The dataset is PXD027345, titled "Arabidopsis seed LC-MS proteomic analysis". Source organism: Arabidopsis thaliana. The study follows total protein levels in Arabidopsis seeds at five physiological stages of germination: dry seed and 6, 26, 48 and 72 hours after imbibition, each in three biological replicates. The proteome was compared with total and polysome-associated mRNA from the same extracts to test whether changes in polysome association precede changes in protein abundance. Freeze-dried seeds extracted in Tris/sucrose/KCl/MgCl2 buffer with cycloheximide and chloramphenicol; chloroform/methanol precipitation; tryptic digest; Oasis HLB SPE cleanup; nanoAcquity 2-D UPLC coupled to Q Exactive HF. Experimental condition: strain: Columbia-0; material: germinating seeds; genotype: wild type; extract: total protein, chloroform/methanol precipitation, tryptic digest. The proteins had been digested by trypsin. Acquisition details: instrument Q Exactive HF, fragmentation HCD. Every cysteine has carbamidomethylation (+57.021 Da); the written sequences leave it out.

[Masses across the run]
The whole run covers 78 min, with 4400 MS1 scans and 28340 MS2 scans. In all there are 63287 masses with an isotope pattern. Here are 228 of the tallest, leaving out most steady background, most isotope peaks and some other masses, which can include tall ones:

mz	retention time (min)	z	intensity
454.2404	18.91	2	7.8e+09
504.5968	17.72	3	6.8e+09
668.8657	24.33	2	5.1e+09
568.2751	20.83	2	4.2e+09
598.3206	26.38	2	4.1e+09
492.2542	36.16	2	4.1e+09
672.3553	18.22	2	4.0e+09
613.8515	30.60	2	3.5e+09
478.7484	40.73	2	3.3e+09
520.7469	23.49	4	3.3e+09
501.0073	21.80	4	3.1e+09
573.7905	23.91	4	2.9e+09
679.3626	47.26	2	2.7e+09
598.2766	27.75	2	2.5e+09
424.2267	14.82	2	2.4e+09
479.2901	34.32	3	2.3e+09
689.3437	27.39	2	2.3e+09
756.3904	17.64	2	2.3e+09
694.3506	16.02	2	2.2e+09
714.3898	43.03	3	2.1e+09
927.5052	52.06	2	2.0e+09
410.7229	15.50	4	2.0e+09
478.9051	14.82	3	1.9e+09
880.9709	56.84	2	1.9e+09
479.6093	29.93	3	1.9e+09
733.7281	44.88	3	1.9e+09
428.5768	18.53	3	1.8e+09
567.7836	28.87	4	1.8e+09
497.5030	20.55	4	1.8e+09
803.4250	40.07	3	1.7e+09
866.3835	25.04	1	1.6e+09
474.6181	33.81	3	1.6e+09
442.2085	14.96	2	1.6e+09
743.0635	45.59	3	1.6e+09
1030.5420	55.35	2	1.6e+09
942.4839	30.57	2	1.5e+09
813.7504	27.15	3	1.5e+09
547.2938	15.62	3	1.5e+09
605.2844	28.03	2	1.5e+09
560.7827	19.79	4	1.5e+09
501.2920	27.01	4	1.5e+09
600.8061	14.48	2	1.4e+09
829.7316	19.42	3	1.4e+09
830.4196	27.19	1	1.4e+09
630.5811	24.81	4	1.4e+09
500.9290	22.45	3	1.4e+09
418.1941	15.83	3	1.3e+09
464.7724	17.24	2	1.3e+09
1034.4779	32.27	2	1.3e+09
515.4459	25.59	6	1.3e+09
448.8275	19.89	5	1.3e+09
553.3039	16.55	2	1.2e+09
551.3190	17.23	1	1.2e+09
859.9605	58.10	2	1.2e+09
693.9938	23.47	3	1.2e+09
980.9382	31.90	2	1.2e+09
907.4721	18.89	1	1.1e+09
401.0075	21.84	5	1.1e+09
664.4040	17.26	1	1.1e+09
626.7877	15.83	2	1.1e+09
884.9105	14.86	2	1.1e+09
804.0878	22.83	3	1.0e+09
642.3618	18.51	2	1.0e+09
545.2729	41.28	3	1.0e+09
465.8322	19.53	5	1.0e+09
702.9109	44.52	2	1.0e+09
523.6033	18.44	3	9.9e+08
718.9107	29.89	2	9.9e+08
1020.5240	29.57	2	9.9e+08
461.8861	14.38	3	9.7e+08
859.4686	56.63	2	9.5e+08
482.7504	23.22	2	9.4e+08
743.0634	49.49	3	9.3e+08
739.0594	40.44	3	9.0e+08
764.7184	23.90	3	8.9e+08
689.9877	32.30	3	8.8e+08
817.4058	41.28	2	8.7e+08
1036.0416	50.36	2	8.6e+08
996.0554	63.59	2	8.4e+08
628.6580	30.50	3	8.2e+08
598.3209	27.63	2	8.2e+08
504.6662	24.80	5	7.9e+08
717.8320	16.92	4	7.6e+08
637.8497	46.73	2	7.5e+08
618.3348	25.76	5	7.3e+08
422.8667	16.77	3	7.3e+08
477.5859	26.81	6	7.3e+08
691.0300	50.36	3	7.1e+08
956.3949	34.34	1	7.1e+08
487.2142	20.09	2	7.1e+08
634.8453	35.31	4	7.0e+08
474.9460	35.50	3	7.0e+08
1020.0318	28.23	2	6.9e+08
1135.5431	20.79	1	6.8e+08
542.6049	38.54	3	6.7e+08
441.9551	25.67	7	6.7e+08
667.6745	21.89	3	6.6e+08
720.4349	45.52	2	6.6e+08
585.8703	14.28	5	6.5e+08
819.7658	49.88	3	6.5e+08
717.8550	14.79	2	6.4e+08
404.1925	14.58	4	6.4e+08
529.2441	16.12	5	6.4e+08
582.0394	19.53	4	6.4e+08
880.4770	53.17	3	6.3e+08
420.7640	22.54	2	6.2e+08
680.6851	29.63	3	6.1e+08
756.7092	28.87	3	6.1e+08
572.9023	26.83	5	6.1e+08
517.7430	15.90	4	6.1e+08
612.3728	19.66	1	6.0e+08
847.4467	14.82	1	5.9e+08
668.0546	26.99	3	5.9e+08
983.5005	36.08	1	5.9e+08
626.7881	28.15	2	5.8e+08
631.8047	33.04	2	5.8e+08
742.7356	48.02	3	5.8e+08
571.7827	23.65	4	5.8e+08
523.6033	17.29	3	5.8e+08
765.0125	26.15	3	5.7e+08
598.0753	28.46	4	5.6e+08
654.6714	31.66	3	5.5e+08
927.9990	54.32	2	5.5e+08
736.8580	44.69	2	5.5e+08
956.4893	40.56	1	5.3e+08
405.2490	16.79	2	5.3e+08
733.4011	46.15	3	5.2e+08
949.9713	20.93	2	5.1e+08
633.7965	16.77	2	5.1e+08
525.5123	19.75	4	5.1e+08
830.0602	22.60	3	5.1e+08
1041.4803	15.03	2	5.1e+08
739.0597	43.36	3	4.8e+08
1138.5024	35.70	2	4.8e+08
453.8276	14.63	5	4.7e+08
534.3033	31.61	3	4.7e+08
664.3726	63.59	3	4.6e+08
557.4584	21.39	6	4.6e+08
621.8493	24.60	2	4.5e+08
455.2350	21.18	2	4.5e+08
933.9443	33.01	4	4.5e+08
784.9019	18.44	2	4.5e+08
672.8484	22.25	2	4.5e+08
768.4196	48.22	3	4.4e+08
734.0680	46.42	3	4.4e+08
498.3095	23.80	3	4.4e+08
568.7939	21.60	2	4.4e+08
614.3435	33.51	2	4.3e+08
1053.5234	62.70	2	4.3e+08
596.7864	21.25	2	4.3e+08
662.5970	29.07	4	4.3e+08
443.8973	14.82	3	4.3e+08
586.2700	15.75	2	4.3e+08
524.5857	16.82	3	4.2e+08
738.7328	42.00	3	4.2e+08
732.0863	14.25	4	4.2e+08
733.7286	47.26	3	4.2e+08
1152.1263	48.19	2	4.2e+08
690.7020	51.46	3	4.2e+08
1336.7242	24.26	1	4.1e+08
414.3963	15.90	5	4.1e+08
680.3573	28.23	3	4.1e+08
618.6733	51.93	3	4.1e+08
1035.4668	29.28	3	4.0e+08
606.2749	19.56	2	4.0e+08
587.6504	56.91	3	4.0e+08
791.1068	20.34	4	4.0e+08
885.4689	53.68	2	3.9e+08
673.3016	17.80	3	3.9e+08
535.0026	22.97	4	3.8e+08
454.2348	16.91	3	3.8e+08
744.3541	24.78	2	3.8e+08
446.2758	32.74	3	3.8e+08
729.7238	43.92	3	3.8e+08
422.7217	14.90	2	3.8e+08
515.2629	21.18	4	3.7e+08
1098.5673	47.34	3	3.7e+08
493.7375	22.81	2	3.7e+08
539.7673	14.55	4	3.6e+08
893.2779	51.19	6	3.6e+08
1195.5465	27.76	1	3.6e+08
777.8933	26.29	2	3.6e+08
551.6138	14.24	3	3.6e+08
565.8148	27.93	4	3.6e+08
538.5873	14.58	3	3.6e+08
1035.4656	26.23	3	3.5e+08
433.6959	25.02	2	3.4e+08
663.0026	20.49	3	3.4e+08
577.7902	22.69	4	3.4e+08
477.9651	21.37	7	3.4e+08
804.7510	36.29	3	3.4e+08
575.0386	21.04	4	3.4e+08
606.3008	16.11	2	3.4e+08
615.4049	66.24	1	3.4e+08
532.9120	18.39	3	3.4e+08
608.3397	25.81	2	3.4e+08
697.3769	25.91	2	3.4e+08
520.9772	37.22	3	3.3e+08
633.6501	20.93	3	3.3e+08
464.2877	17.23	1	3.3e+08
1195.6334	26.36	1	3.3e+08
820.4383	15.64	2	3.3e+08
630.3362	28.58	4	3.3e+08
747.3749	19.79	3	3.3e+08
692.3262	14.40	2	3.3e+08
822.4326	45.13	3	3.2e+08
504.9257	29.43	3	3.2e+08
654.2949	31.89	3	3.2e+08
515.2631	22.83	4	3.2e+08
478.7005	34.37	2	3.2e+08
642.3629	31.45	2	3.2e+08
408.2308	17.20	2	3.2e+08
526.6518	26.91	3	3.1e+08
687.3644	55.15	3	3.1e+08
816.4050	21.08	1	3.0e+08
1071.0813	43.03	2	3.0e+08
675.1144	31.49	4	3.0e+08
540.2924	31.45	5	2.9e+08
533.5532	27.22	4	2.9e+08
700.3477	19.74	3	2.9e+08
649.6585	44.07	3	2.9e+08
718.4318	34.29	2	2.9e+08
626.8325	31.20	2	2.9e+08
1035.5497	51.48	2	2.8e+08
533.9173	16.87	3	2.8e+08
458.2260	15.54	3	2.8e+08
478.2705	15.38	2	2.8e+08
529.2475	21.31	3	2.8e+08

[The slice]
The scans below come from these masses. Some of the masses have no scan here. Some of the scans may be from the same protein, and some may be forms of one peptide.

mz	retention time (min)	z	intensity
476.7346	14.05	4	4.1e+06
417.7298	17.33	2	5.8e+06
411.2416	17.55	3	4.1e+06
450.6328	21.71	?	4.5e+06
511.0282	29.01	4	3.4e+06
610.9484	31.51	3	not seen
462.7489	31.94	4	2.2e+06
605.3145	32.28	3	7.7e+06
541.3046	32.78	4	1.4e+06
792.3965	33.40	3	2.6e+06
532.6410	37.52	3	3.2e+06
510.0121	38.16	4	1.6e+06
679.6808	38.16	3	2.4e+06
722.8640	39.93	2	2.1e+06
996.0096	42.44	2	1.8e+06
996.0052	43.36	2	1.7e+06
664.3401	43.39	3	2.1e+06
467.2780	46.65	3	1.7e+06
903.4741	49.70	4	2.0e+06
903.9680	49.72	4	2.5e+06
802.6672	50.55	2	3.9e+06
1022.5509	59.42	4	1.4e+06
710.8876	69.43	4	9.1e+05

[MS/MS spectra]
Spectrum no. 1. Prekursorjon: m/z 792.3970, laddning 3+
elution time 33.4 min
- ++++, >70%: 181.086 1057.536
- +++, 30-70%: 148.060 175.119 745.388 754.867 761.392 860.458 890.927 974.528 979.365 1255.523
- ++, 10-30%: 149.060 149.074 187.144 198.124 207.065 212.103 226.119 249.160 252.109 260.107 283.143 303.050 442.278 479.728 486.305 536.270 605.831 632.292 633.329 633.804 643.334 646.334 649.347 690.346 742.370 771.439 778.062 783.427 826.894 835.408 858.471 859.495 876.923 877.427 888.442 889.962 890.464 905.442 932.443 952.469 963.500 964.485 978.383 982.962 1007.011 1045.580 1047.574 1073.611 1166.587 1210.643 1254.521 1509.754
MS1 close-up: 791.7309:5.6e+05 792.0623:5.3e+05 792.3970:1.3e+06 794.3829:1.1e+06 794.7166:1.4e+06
Best match: MQTSFGADRIAEAHLLEQAER selected as M+2, probability 90%
Explained peaks: y1+ at 175.119, b2+ at 260.107, y6+ at 745.388, y7+ at 858.471, y16++ at 889.962, y16++ isotope at 890.464, y17++ at 963.500, y18++ at 1007.011, y19++ at 1057.536

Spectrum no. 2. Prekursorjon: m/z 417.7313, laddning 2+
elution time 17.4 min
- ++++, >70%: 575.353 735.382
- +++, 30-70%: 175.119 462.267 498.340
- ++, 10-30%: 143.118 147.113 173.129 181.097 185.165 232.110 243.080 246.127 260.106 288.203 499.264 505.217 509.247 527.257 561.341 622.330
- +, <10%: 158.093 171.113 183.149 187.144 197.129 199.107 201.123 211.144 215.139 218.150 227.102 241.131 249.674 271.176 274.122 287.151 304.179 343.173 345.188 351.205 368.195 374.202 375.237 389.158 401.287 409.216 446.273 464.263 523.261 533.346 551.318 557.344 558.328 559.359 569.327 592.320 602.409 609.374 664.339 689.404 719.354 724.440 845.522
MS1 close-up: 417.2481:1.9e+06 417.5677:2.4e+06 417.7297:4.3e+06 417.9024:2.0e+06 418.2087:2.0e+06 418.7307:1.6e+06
Best match: VCLSSIR, probability 99%
Explained peaks: y1-NH3+ at 158.093, internal LS-CO at 173.129, y1+ at 175.119, internal LS at 201.123, a2+ at 232.110, internal CL-CO at 246.127, b2+ at 260.106, y2-NH3+ at 271.176, internal CL at 274.122, y2+ at 288.203, y6++ at 368.195, y3+ at 375.237, parent-NH3++ at 409.216, y4+ at 462.267, y5-H2O+ at 557.344, y5-NH3+ at 558.328, y5+ at 575.353, y6+ at 735.382

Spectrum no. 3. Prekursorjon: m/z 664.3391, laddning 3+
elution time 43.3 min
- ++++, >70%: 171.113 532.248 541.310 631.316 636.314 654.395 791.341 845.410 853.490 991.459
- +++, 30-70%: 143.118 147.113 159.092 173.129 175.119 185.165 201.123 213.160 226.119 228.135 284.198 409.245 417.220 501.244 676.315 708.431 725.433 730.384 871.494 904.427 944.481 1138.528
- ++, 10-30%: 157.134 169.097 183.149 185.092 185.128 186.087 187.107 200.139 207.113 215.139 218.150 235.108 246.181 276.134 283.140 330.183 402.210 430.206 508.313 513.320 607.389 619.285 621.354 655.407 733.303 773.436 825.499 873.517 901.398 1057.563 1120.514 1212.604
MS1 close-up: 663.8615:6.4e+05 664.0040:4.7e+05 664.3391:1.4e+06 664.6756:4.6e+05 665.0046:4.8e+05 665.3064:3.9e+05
Best match: RGDIVLAQFSLDNSWNR, probability 90%
Explained peaks: imm W at 159.092, y1+ at 175.119, internal VLA at 284.198, b5+ at 541.310, b6+ at 654.395, y5+ at 676.315, b7+ at 725.433, y6+ at 791.341, a8+ at 825.499, b8+ at 853.490, y7+ at 904.427, y8+ at 991.459, y9-H2O+ at 1120.514, y9+ at 1138.528

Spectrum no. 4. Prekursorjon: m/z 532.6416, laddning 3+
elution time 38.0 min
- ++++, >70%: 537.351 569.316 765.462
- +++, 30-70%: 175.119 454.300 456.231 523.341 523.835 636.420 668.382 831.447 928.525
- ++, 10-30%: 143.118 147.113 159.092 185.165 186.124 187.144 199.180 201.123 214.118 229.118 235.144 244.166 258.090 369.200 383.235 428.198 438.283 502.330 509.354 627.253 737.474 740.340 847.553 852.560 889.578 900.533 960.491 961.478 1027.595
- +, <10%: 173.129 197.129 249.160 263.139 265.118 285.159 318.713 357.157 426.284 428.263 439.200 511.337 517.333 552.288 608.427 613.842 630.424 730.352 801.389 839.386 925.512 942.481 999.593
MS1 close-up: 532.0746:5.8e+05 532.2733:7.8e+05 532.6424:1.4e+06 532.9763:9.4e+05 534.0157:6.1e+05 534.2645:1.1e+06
Best match: RIPAVVEYVLSGHR, probability 99%
Explained peaks: internal LS-CO at 173.129, y1+ at 175.119, internal LS at 201.123, internal VE at 229.118, internal YV-CO at 235.144, internal YV at 263.139, y5++ at 285.159, b6++ at 318.713, y3+ at 369.200, b7++ at 383.235, b4+ at 438.283, y4+ at 456.231, a5+ at 509.354, b5+ at 537.351, y5-NH3+ at 552.288, y5+ at 569.316, a6+ at 608.427, b6+ at 636.420, y6+ at 668.382, b7+ at 765.462, y7+ at 831.447, a8+ at 900.533, b8+ at 928.525, y8-H2O+ at 942.481, y8+ at 960.491, a9+ at 999.593, b9+ at 1027.595

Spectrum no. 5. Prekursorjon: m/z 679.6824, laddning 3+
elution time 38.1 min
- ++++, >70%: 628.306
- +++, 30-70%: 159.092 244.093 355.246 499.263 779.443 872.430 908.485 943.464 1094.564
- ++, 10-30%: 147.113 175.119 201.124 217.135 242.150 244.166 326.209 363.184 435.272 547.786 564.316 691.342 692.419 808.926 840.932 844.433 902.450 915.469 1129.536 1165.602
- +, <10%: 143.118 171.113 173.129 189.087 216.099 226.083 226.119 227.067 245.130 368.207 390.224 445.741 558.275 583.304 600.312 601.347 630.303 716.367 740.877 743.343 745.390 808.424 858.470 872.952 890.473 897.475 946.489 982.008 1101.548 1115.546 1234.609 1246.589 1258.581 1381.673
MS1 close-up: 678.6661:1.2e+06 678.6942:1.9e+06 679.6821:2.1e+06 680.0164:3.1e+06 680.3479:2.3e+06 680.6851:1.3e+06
Best match: RGGIDEPFAWESKEFLR, probability 99%
Explained peaks: internal GI-CO at 143.118, imm W at 159.092, internal GI at 171.113, y1+ at 175.119, internal PF-CO at 217.135, internal PF at 245.130, b7++ at 363.184, y6++ at 390.224, y3+ at 435.272, y7-H2O++ at 445.741, b5+ at 499.263, y8++ at 547.786, y4+ at 564.316, y9++ at 583.304, a6+ at 600.312, b6+ at 628.306, y6+ at 779.443, a8+ at 844.433, b8+ at 872.430, y7-H2O+ at 890.473, y7+ at 908.485, a9+ at 915.469, b9+ at 943.464, y8+ at 1094.564, a10+ at 1101.548, b10+ at 1129.536, y9+ at 1165.602, b11+ at 1258.581

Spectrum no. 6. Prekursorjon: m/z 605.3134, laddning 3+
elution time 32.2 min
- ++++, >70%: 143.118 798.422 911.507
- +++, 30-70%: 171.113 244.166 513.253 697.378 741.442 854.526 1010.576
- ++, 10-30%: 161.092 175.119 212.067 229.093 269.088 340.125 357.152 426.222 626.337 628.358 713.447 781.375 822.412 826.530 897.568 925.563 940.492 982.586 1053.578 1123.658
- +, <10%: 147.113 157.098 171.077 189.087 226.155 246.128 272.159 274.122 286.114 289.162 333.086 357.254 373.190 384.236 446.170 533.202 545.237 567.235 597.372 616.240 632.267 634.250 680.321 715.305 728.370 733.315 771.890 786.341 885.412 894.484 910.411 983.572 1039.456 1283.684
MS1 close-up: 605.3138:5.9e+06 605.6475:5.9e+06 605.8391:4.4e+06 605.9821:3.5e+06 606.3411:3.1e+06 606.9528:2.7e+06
Best match: AVTSGDCLVITALSHNR, probability 99%
Explained peaks: a2+ at 143.118, internal TS-CO at 161.092, internal TS-H2O at 171.077, b2+ at 171.113, y1+ at 175.119, internal TS at 189.087, a3+ at 244.166, internal CL-CO at 246.128, b3+ at 272.159, internal CL at 274.122, y2+ at 289.162, internal GDC at 333.086, internal CLV at 373.190, y3+ at 426.222, internal GDCL at 446.170, y4+ at 513.253, y5+ at 626.337, y6+ at 697.378, y13++ at 728.370, y14++ at 771.890, b8-H2O+ at 786.341, y7+ at 798.422, y15++ at 822.412, b9-H2O+ at 885.412, y8-NH3+ at 894.484, y8+ at 911.507, y9+ at 1010.576, y10+ at 1123.658, y11+ at 1283.684

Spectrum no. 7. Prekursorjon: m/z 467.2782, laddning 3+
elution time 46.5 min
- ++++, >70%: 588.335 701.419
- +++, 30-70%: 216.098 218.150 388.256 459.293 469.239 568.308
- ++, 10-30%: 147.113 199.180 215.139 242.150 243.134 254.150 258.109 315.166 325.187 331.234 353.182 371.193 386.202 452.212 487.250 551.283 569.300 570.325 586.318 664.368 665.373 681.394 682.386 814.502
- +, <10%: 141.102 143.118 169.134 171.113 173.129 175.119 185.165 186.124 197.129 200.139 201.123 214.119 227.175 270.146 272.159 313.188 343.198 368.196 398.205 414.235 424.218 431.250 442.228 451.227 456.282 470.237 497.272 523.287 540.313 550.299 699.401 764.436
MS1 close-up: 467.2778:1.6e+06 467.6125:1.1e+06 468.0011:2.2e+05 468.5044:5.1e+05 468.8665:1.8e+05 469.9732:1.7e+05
Best match: TNVATVLLEAGLAK, probability 99%
Explained peaks: internal VA-CO at 143.118, y1+ at 147.113, internal VA at 171.113, internal NV-CO at 186.124, internal LL-CO at 199.180, y2-H2O+ at 200.139, y2-NH3+ at 201.123, internal NV at 214.119, internal LE-CO at 215.139, b2+ at 216.098, y2+ at 218.150, internal LL at 227.175, internal AGL at 242.150, internal LE at 243.134, internal VAT-H2O at 254.150, internal EAG at 258.109, internal VAT at 272.159, internal AGLA at 313.188, b3+ at 315.166, y3+ at 331.234, b4-H2O+ at 368.196, internal LEAG at 371.193, b4+ at 386.202, y4+ at 388.256, y5+ at 459.293, b5-H2O+ at 469.239, b5+ at 487.250, b6-H2O+ at 568.308, y6-H2O+ at 570.325, b6+ at 586.318, y6+ at 588.335, b7-H2O+ at 681.394, b7+ at 699.401, y7+ at 701.419, y8+ at 814.502

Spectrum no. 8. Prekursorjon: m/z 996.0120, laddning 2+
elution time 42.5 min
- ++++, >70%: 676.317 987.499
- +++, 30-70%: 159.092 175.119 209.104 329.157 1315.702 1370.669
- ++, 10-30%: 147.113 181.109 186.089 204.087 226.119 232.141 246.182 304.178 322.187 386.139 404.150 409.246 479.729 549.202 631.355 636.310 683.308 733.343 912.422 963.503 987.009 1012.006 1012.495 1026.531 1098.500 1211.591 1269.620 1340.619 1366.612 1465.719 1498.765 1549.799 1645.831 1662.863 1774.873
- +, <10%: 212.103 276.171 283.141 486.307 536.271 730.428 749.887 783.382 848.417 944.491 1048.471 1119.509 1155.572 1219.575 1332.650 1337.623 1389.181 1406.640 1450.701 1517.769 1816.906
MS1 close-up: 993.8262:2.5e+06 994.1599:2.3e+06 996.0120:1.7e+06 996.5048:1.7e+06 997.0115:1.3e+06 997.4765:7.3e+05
Best match: RGDIVLAQFSLDNSWNR, probability 90%
Explained peaks: imm W at 159.092, y1+ at 175.119, b3+ at 329.157, y5+ at 676.317, b14-H2O++ at 749.887, parent-H2O++ at 987.009, parent-NH3++ at 987.499, b12+ at 1315.702, y11+ at 1337.623, y12+ at 1450.701, b14-H2O+ at 1498.765, y14-NH3+ at 1645.831, y14+ at 1662.863, b16+ at 1816.906

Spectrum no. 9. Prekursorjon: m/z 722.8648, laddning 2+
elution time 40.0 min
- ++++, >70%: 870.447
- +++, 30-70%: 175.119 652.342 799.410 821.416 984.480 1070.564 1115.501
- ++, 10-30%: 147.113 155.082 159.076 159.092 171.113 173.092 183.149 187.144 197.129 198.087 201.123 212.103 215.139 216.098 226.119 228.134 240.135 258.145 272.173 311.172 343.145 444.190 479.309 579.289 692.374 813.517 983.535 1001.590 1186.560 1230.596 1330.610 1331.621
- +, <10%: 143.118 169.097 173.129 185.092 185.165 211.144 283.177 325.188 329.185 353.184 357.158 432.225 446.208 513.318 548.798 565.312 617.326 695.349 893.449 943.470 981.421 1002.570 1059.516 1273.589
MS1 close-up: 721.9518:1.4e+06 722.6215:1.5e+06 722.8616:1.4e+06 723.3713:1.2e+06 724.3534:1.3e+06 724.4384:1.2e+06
Best match: ITCSIAFSFSGVR, probability 99%
Explained peaks: y1+ at 175.119, a2+ at 187.144, b2-H2O+ at 197.129, b2+ at 215.139, b3-H2O+ at 357.158, b4-H2O+ at 444.190, y5+ at 565.312, y6+ at 652.342, y7+ at 799.410, y8+ at 870.447, y9+ at 983.535, y10+ at 1070.564, y11+ at 1230.596

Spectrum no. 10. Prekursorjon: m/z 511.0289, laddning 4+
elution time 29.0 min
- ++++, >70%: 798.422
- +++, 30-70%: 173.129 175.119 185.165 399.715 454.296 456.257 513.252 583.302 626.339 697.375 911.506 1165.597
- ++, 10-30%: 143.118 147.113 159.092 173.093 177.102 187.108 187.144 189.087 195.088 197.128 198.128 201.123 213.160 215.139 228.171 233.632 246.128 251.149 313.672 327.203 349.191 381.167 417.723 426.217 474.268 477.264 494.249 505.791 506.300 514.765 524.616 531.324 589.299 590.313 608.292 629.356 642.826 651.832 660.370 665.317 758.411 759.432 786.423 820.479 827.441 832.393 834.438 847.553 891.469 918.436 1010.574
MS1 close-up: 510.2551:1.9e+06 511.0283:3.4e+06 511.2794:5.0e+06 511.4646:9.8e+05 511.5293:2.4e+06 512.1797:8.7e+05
Against scan 6, this peptide measures about 227.17 Da heavier. Shared peaks include scan 6's y1+, y3+, y4+, y5+, y6+, y7+, y8+ and y9+.
Best match: VKAVTSGDCLVITALSHNR, probability 99%
Explained peaks: y1+ at 175.119, b2+ at 228.171, y5++ at 313.672, y6++ at 349.191, y7++ at 399.715, y3+ at 426.217, y8++ at 456.257, y9++ at 505.791, y4+ at 513.252, y5+ at 626.339, y6+ at 697.375, b8+ at 758.411, y7+ at 798.422, y8+ at 911.506, b9+ at 918.436, y9+ at 1010.574

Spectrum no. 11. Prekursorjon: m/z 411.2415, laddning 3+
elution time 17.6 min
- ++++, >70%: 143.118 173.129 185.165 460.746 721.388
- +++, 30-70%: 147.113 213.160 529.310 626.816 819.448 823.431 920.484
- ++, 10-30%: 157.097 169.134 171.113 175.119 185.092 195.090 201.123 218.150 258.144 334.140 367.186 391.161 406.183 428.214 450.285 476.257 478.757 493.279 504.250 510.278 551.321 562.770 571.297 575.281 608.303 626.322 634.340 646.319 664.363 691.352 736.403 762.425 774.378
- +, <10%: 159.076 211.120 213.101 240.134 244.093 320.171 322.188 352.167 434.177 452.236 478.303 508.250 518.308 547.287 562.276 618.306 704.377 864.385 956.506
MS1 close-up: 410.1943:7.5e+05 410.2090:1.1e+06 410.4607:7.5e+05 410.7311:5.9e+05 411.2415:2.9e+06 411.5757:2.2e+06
Best match: VIVPSKDFAQK, probability 99%
Explained peaks: y1+ at 147.113, a2+ at 185.165, b2+ at 213.160, y2-NH3+ at 258.144, internal DFA at 334.140, internal PSKD at 428.214, y8-NH3++ at 452.236, y8++ at 460.746, b5-H2O+ at 478.303, y4+ at 493.279, y9++ at 510.278, internal PSKDF at 575.281, y5+ at 608.303, internal PSKDFA at 646.319, y6+ at 736.403, y7+ at 823.431, y8+ at 920.484

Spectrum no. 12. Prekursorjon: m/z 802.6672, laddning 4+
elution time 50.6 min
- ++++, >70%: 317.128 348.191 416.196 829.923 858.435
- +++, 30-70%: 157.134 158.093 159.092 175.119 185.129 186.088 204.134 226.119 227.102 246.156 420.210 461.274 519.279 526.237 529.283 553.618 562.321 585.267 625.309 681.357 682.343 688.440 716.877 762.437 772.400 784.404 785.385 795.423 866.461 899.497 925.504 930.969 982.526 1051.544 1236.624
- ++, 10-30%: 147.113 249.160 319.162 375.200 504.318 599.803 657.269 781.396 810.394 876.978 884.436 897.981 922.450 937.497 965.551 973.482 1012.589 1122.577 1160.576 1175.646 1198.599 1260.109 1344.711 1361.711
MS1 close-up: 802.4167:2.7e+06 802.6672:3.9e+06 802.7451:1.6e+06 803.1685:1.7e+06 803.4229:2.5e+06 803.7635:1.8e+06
Best match: LAYIKVPSLEDDFGPEAGEYLHTVTLGSGK selected as M+1, probability 99%
Explained peaks: y1+ at 147.113, a2+ at 157.134, b2+ at 185.129, y2+ at 204.134, b3+ at 348.191, b4+ at 461.274, internal YIKV at 504.318, y16+++ at 553.618, y6+ at 562.321, internal PSLEDD at 657.269, y13++ at 681.357, b6+ at 688.440, y14++ at 716.877, y8+ at 762.437, y15++ at 781.396, y16++ at 829.923, y17++ at 858.435, y9+ at 899.497, y10+ at 1012.589, y11+ at 1175.646, y24++ at 1260.109, b12+ at 1344.711, y13+ at 1361.711

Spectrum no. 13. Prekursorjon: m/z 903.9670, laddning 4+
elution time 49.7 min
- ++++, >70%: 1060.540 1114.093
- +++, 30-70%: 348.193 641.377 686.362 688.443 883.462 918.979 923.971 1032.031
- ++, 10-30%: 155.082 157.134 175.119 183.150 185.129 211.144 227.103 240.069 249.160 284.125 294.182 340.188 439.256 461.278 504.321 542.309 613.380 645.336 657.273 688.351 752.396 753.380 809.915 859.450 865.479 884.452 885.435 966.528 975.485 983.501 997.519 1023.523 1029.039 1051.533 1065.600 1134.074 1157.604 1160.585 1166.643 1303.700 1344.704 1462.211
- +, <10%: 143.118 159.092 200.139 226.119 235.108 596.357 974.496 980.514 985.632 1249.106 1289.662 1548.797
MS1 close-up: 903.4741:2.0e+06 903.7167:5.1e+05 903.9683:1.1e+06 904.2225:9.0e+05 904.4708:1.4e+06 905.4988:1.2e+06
Best match: LAYIKVPSLEDDFGPEAGEYLHTVTLGSGKEFK selected as M+2, probability 99%
Explained peaks: internal GP at 155.082, a2+ at 157.134, b2+ at 185.129, internal PE at 227.103, internal AY at 235.108, internal GPE at 284.125, y2+ at 294.182, b3+ at 348.193, b4+ at 461.278, internal YIKV at 504.321, internal PSLEDD at 657.273, y19+++ at 688.351, b6+ at 688.443, y7+ at 752.396, y8+ at 865.479, y16++ at 883.462, y17++ at 918.979, y9+ at 966.528, y18-H2O++ at 974.496, y18++ at 983.501, y19-NH3++ at 1023.523, y19++ at 1032.031, y20-H2O++ at 1051.533, y20++ at 1060.540, y10+ at 1065.600, y21++ at 1134.074, y11+ at 1166.643, y23++ at 1249.106, y12+ at 1303.700, b12+ at 1344.704, y27++ at 1462.211, b14+ at 1548.797

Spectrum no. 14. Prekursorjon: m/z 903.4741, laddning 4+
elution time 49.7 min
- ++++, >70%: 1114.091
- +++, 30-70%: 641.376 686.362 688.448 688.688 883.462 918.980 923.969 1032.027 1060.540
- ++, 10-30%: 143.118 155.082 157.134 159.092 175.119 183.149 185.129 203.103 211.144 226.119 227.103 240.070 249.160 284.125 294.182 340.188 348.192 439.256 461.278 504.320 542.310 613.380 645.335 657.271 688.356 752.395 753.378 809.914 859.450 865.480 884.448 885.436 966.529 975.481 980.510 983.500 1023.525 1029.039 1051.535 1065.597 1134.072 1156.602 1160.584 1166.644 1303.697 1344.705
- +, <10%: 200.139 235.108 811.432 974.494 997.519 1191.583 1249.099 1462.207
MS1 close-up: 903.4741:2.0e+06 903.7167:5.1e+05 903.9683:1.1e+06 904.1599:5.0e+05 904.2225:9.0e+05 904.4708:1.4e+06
Best match: LAYIKVPSLEDDFGPEAGEYLHTVTLGSGKEFK, probability 90%
Explained peaks: internal GP at 155.082, a2+ at 157.134, b2+ at 185.129, internal PE at 227.103, internal AY at 235.108, internal GPE at 284.125, y2+ at 294.182, b3+ at 348.192, b4+ at 461.278, internal YIKV at 504.320, internal PSLEDD at 657.271, y19+++ at 688.356, y19+++ isotope at 688.688, y7+ at 752.395, y8+ at 865.480, y16++ at 883.462, y17++ at 918.980, y9+ at 966.529, y18-H2O++ at 974.494, y18++ at 983.500, y19++ at 1032.027, y20-H2O++ at 1051.535, y20++ at 1060.540, y10+ at 1065.597, y21++ at 1134.072, y11+ at 1166.644, y22++ at 1191.583, y23++ at 1249.099, y12+ at 1303.697, b12+ at 1344.705, y27++ at 1462.207

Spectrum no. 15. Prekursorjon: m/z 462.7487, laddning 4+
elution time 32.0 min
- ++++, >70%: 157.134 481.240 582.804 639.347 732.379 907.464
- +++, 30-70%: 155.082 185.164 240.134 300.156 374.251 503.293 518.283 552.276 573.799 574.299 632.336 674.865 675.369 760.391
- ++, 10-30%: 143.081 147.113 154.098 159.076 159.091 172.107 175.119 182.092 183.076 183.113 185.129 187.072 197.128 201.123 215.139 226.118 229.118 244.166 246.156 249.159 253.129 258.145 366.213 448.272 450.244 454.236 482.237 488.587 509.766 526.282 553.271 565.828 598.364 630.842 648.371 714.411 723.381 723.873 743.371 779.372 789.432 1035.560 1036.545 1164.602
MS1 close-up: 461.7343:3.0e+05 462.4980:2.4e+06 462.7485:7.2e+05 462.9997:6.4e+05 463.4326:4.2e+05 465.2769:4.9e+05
Best match: QAALDALEKFQEEARK selected as M+1, probability 99%
Explained peaks: internal AA at 143.081, y1+ at 147.113, internal AL-CO at 157.134, internal DA-CO at 159.076, a2+ at 172.107, b2-H2O+ at 182.092, b2-NH3+ at 183.076, internal AL at 185.129, internal DA at 187.072, internal LD-CO at 201.123, internal LD at 229.118, internal EK-H2O at 240.134, b3-H2O+ at 253.129, internal EK at 258.145, internal ALD at 300.156, b4-H2O+ at 366.213, y3+ at 374.251, y11+++ at 450.244, y7++ at 454.236, b5-H2O+ at 481.240, y12+++ at 488.587, y4+ at 503.293, y8-NH3++ at 509.766, y8++ at 518.283, y13+++ at 526.282, b6-H2O+ at 552.276, y9-H2O++ at 573.799, y9-H2O++ isotope at 574.299, y9++ at 582.804, y5+ at 632.336, y10++ at 639.347, y11++ at 674.865, y11++ isotope at 675.369, y12++ at 732.379, y6-NH3+ at 743.371, y6+ at 760.391, y7+ at 907.464, y8+ at 1035.560, y9+ at 1164.602

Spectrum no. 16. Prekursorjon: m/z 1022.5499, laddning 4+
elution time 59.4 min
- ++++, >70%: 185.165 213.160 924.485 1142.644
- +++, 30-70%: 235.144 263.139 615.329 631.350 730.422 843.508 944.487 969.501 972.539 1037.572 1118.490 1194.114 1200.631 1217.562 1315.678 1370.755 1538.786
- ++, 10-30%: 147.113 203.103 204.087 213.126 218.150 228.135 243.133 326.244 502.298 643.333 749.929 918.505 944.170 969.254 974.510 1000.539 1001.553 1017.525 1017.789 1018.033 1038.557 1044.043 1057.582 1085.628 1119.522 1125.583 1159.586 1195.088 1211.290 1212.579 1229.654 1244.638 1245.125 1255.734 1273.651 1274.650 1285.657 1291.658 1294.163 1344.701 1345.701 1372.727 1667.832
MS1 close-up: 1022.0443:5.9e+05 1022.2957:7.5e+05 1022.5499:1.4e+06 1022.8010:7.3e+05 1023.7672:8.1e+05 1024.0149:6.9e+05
Best match: IVLEGVDKFNNLIGSVHYSDGETVKDLGLELVENGLAK selected as M+2, probability 99%
Explained peaks: y1+ at 147.113, a2+ at 185.165, b2+ at 213.160, y2+ at 218.150, internal NL at 228.135, internal LE at 243.133, b3+ at 326.244, y5+ at 502.298, b11++ at 615.329, y6+ at 631.350, y7+ at 730.422, y14++ at 749.929, y8+ at 843.508, b17++ at 918.505, y9+ at 972.539, y19++ at 1000.539, b9+ at 1001.553, parent-H2O++++ at 1017.525, parent-NH3++++ at 1017.789, parent-NH3++++ isotope at 1018.033, b29+++ at 1038.557, y20++ at 1044.043, y10+ at 1085.628, y21++ at 1125.583, y11+ at 1142.644, b22++ at 1194.114, b11+ at 1229.654, b23++ at 1244.638, y12+ at 1255.734, b24-NH3++ at 1285.657, y36+++ at 1291.658, b24++ at 1294.163, y25++ at 1315.678, y13+ at 1370.755

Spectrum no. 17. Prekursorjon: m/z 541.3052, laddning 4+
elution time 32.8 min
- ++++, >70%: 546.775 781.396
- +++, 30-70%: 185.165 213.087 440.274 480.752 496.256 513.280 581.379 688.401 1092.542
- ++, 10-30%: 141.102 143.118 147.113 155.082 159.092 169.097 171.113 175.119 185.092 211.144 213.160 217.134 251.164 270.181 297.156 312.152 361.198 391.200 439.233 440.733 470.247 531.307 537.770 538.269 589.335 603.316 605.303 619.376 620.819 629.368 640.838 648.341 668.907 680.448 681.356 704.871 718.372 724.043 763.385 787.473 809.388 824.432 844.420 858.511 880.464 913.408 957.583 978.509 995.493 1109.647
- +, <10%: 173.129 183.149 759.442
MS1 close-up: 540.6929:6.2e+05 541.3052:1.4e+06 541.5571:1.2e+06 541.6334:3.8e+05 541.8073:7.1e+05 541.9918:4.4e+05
Best match: SKYPLVVAVLPDVPEDHRK, probability 99%
Explained peaks: y1+ at 147.113, internal VVA at 270.181, y6++ at 391.200, y3+ at 440.274, y7++ at 440.733, y9-H2O++ at 537.770, y4-NH3+ at 538.269, y9++ at 546.775, b5+ at 589.335, y10++ at 603.316, b6+ at 688.401, y6-H2O+ at 763.385, y6+ at 781.396, b7+ at 787.473, b8+ at 858.511, y7+ at 880.464, b9+ at 957.583, y8+ at 995.493, y9+ at 1092.542

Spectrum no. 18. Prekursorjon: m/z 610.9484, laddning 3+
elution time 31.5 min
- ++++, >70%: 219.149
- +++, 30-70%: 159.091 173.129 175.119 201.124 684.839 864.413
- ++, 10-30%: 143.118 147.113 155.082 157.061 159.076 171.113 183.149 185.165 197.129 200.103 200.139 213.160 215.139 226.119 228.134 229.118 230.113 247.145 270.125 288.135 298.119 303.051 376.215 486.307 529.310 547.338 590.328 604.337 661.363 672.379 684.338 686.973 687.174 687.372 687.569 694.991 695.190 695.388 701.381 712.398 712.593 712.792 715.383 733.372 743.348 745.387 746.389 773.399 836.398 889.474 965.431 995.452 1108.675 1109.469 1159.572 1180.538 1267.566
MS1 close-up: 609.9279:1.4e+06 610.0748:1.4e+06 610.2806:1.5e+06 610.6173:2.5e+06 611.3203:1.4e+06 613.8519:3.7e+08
Best match: FVEWSANMMEEEAKK selected as M+2, probability 99%
Explained peaks: y1+ at 147.113, imm W at 159.091, a2+ at 219.149, b2+ at 247.145, y5+ at 604.337, y6+ at 733.372, y7+ at 864.413, y8+ at 995.452, y10+ at 1180.538, y11+ at 1267.566

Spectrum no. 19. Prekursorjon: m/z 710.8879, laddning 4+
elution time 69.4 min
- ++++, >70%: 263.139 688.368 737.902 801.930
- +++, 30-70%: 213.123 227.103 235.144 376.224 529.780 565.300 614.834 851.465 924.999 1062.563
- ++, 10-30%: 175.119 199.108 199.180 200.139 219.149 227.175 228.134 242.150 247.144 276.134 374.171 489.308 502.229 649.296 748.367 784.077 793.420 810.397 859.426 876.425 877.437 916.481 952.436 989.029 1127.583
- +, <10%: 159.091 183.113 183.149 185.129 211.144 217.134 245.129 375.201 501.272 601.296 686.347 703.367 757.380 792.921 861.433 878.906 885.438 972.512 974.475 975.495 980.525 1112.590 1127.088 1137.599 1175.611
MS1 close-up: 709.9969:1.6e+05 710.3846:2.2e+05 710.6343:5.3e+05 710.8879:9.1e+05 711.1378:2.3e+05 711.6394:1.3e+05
Best match: VYLLPEFQFVQVFVAGVQAPSMGRR selected as M+2, probability 99%
Explained peaks: y1+ at 175.119, internal LP-CO at 183.149, internal PE-CO at 199.108, internal LL-CO at 199.180, internal VQ-CO at 200.139, internal LP at 211.144, internal FV-CO at 219.149, internal PE at 227.103, internal LL at 227.175, internal VQ at 228.134, a2+ at 235.144, b2-H2O+ at 245.129, internal FV at 247.144, b2+ at 263.139, internal FQ at 276.134, internal PEF at 374.171, internal QFV at 375.201, b3+ at 376.224, b4+ at 489.308, y9++ at 501.272, internal PEFQ at 502.229, y10++ at 529.780, y11++ at 565.300, y12++ at 614.834, internal PEFQF at 649.296, y6-NH3+ at 686.347, y13++ at 688.368, y6+ at 703.367, y14++ at 737.902, internal PEFQFV at 748.367, y7-NH3+ at 757.380, y21+++ at 784.077, y15-H2O++ at 792.921, y15-NH3++ at 793.420, y15++ at 801.930, y16++ at 851.465, y8-NH3+ at 885.438, y17-NH3++ at 916.481, y17++ at 924.999, b8-H2O+ at 972.512, y18-NH3++ at 980.525, y18++ at 989.029, y19++ at 1062.563, y20++ at 1127.088, y20++ isotope at 1127.583, b9+ at 1137.599, y21++ at 1175.611

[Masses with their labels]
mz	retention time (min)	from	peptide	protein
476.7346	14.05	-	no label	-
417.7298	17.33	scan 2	VCLSSIR	TSN1 (or a close relative)
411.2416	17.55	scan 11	VIVPSKDFAQK	NDPK3
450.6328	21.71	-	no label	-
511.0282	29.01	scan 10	VKAVTSGDCLVITALSHNR	TSN1
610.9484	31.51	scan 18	FVEWSANMMEEEAKK selected as M+2	TSN1
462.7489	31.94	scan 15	QAALDALEKFQEEARK selected as M+1	TSN1
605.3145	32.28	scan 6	AVTSGDCLVITALSHNR	TSN1
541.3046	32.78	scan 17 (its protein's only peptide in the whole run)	SKYPLVVAVLPDVPEDHRK	GOLS2 (rests on one peptide)
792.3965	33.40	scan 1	MQTSFGADRIAEAHLLEQAER selected as M+2	TSN1
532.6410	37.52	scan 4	RIPAVVEYVLSGHR	TSN1
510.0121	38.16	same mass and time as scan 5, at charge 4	RGGIDEPFAWESKEFLR	TSN1
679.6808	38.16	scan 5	RGGIDEPFAWESKEFLR	TSN1
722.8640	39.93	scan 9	ITCSIAFSFSGVR	TSN1
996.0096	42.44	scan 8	RGDIVLAQFSLDNSWNR	TSN1
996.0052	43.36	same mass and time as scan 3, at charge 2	RGDIVLAQFSLDNSWNR	TSN1
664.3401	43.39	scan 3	RGDIVLAQFSLDNSWNR	TSN1
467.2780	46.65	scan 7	TNVATVLLEAGLAK	TSN1
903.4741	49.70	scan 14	LAYIKVPSLEDDFGPEAGEYLHTVTLGSGKEFK	TSN1
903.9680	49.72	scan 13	LAYIKVPSLEDDFGPEAGEYLHTVTLGSGKEFK selected as M+2	TSN1
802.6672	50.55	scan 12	LAYIKVPSLEDDFGPEAGEYLHTVTLGSGK selected as M+1	TSN1
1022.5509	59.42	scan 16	IVLEGVDKFNNLIGSVHYSDGETVKDLGLELVENGLAK selected as M+2	TSN1
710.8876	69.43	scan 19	VYLLPEFQFVQVFVAGVQAPSMGRR selected as M+2	TSN1

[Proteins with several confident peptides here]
- Scans 1, 2, 3, 4, 5, 6, 7, 8, 9, 10, 12, 13, 14, 15, 16, 18 and 19: 15 peptides of Ribonuclease TUDOR 1 (TSN1, Q8VZG7). These scans cover residues 14-32, 54-70, 203-227, 293-345, 411-417, 588-601, 609-621, 668-702, 785-801, 856-888 and 947-962 of its 991 residues. 1 of the peptides could also come from a close relative.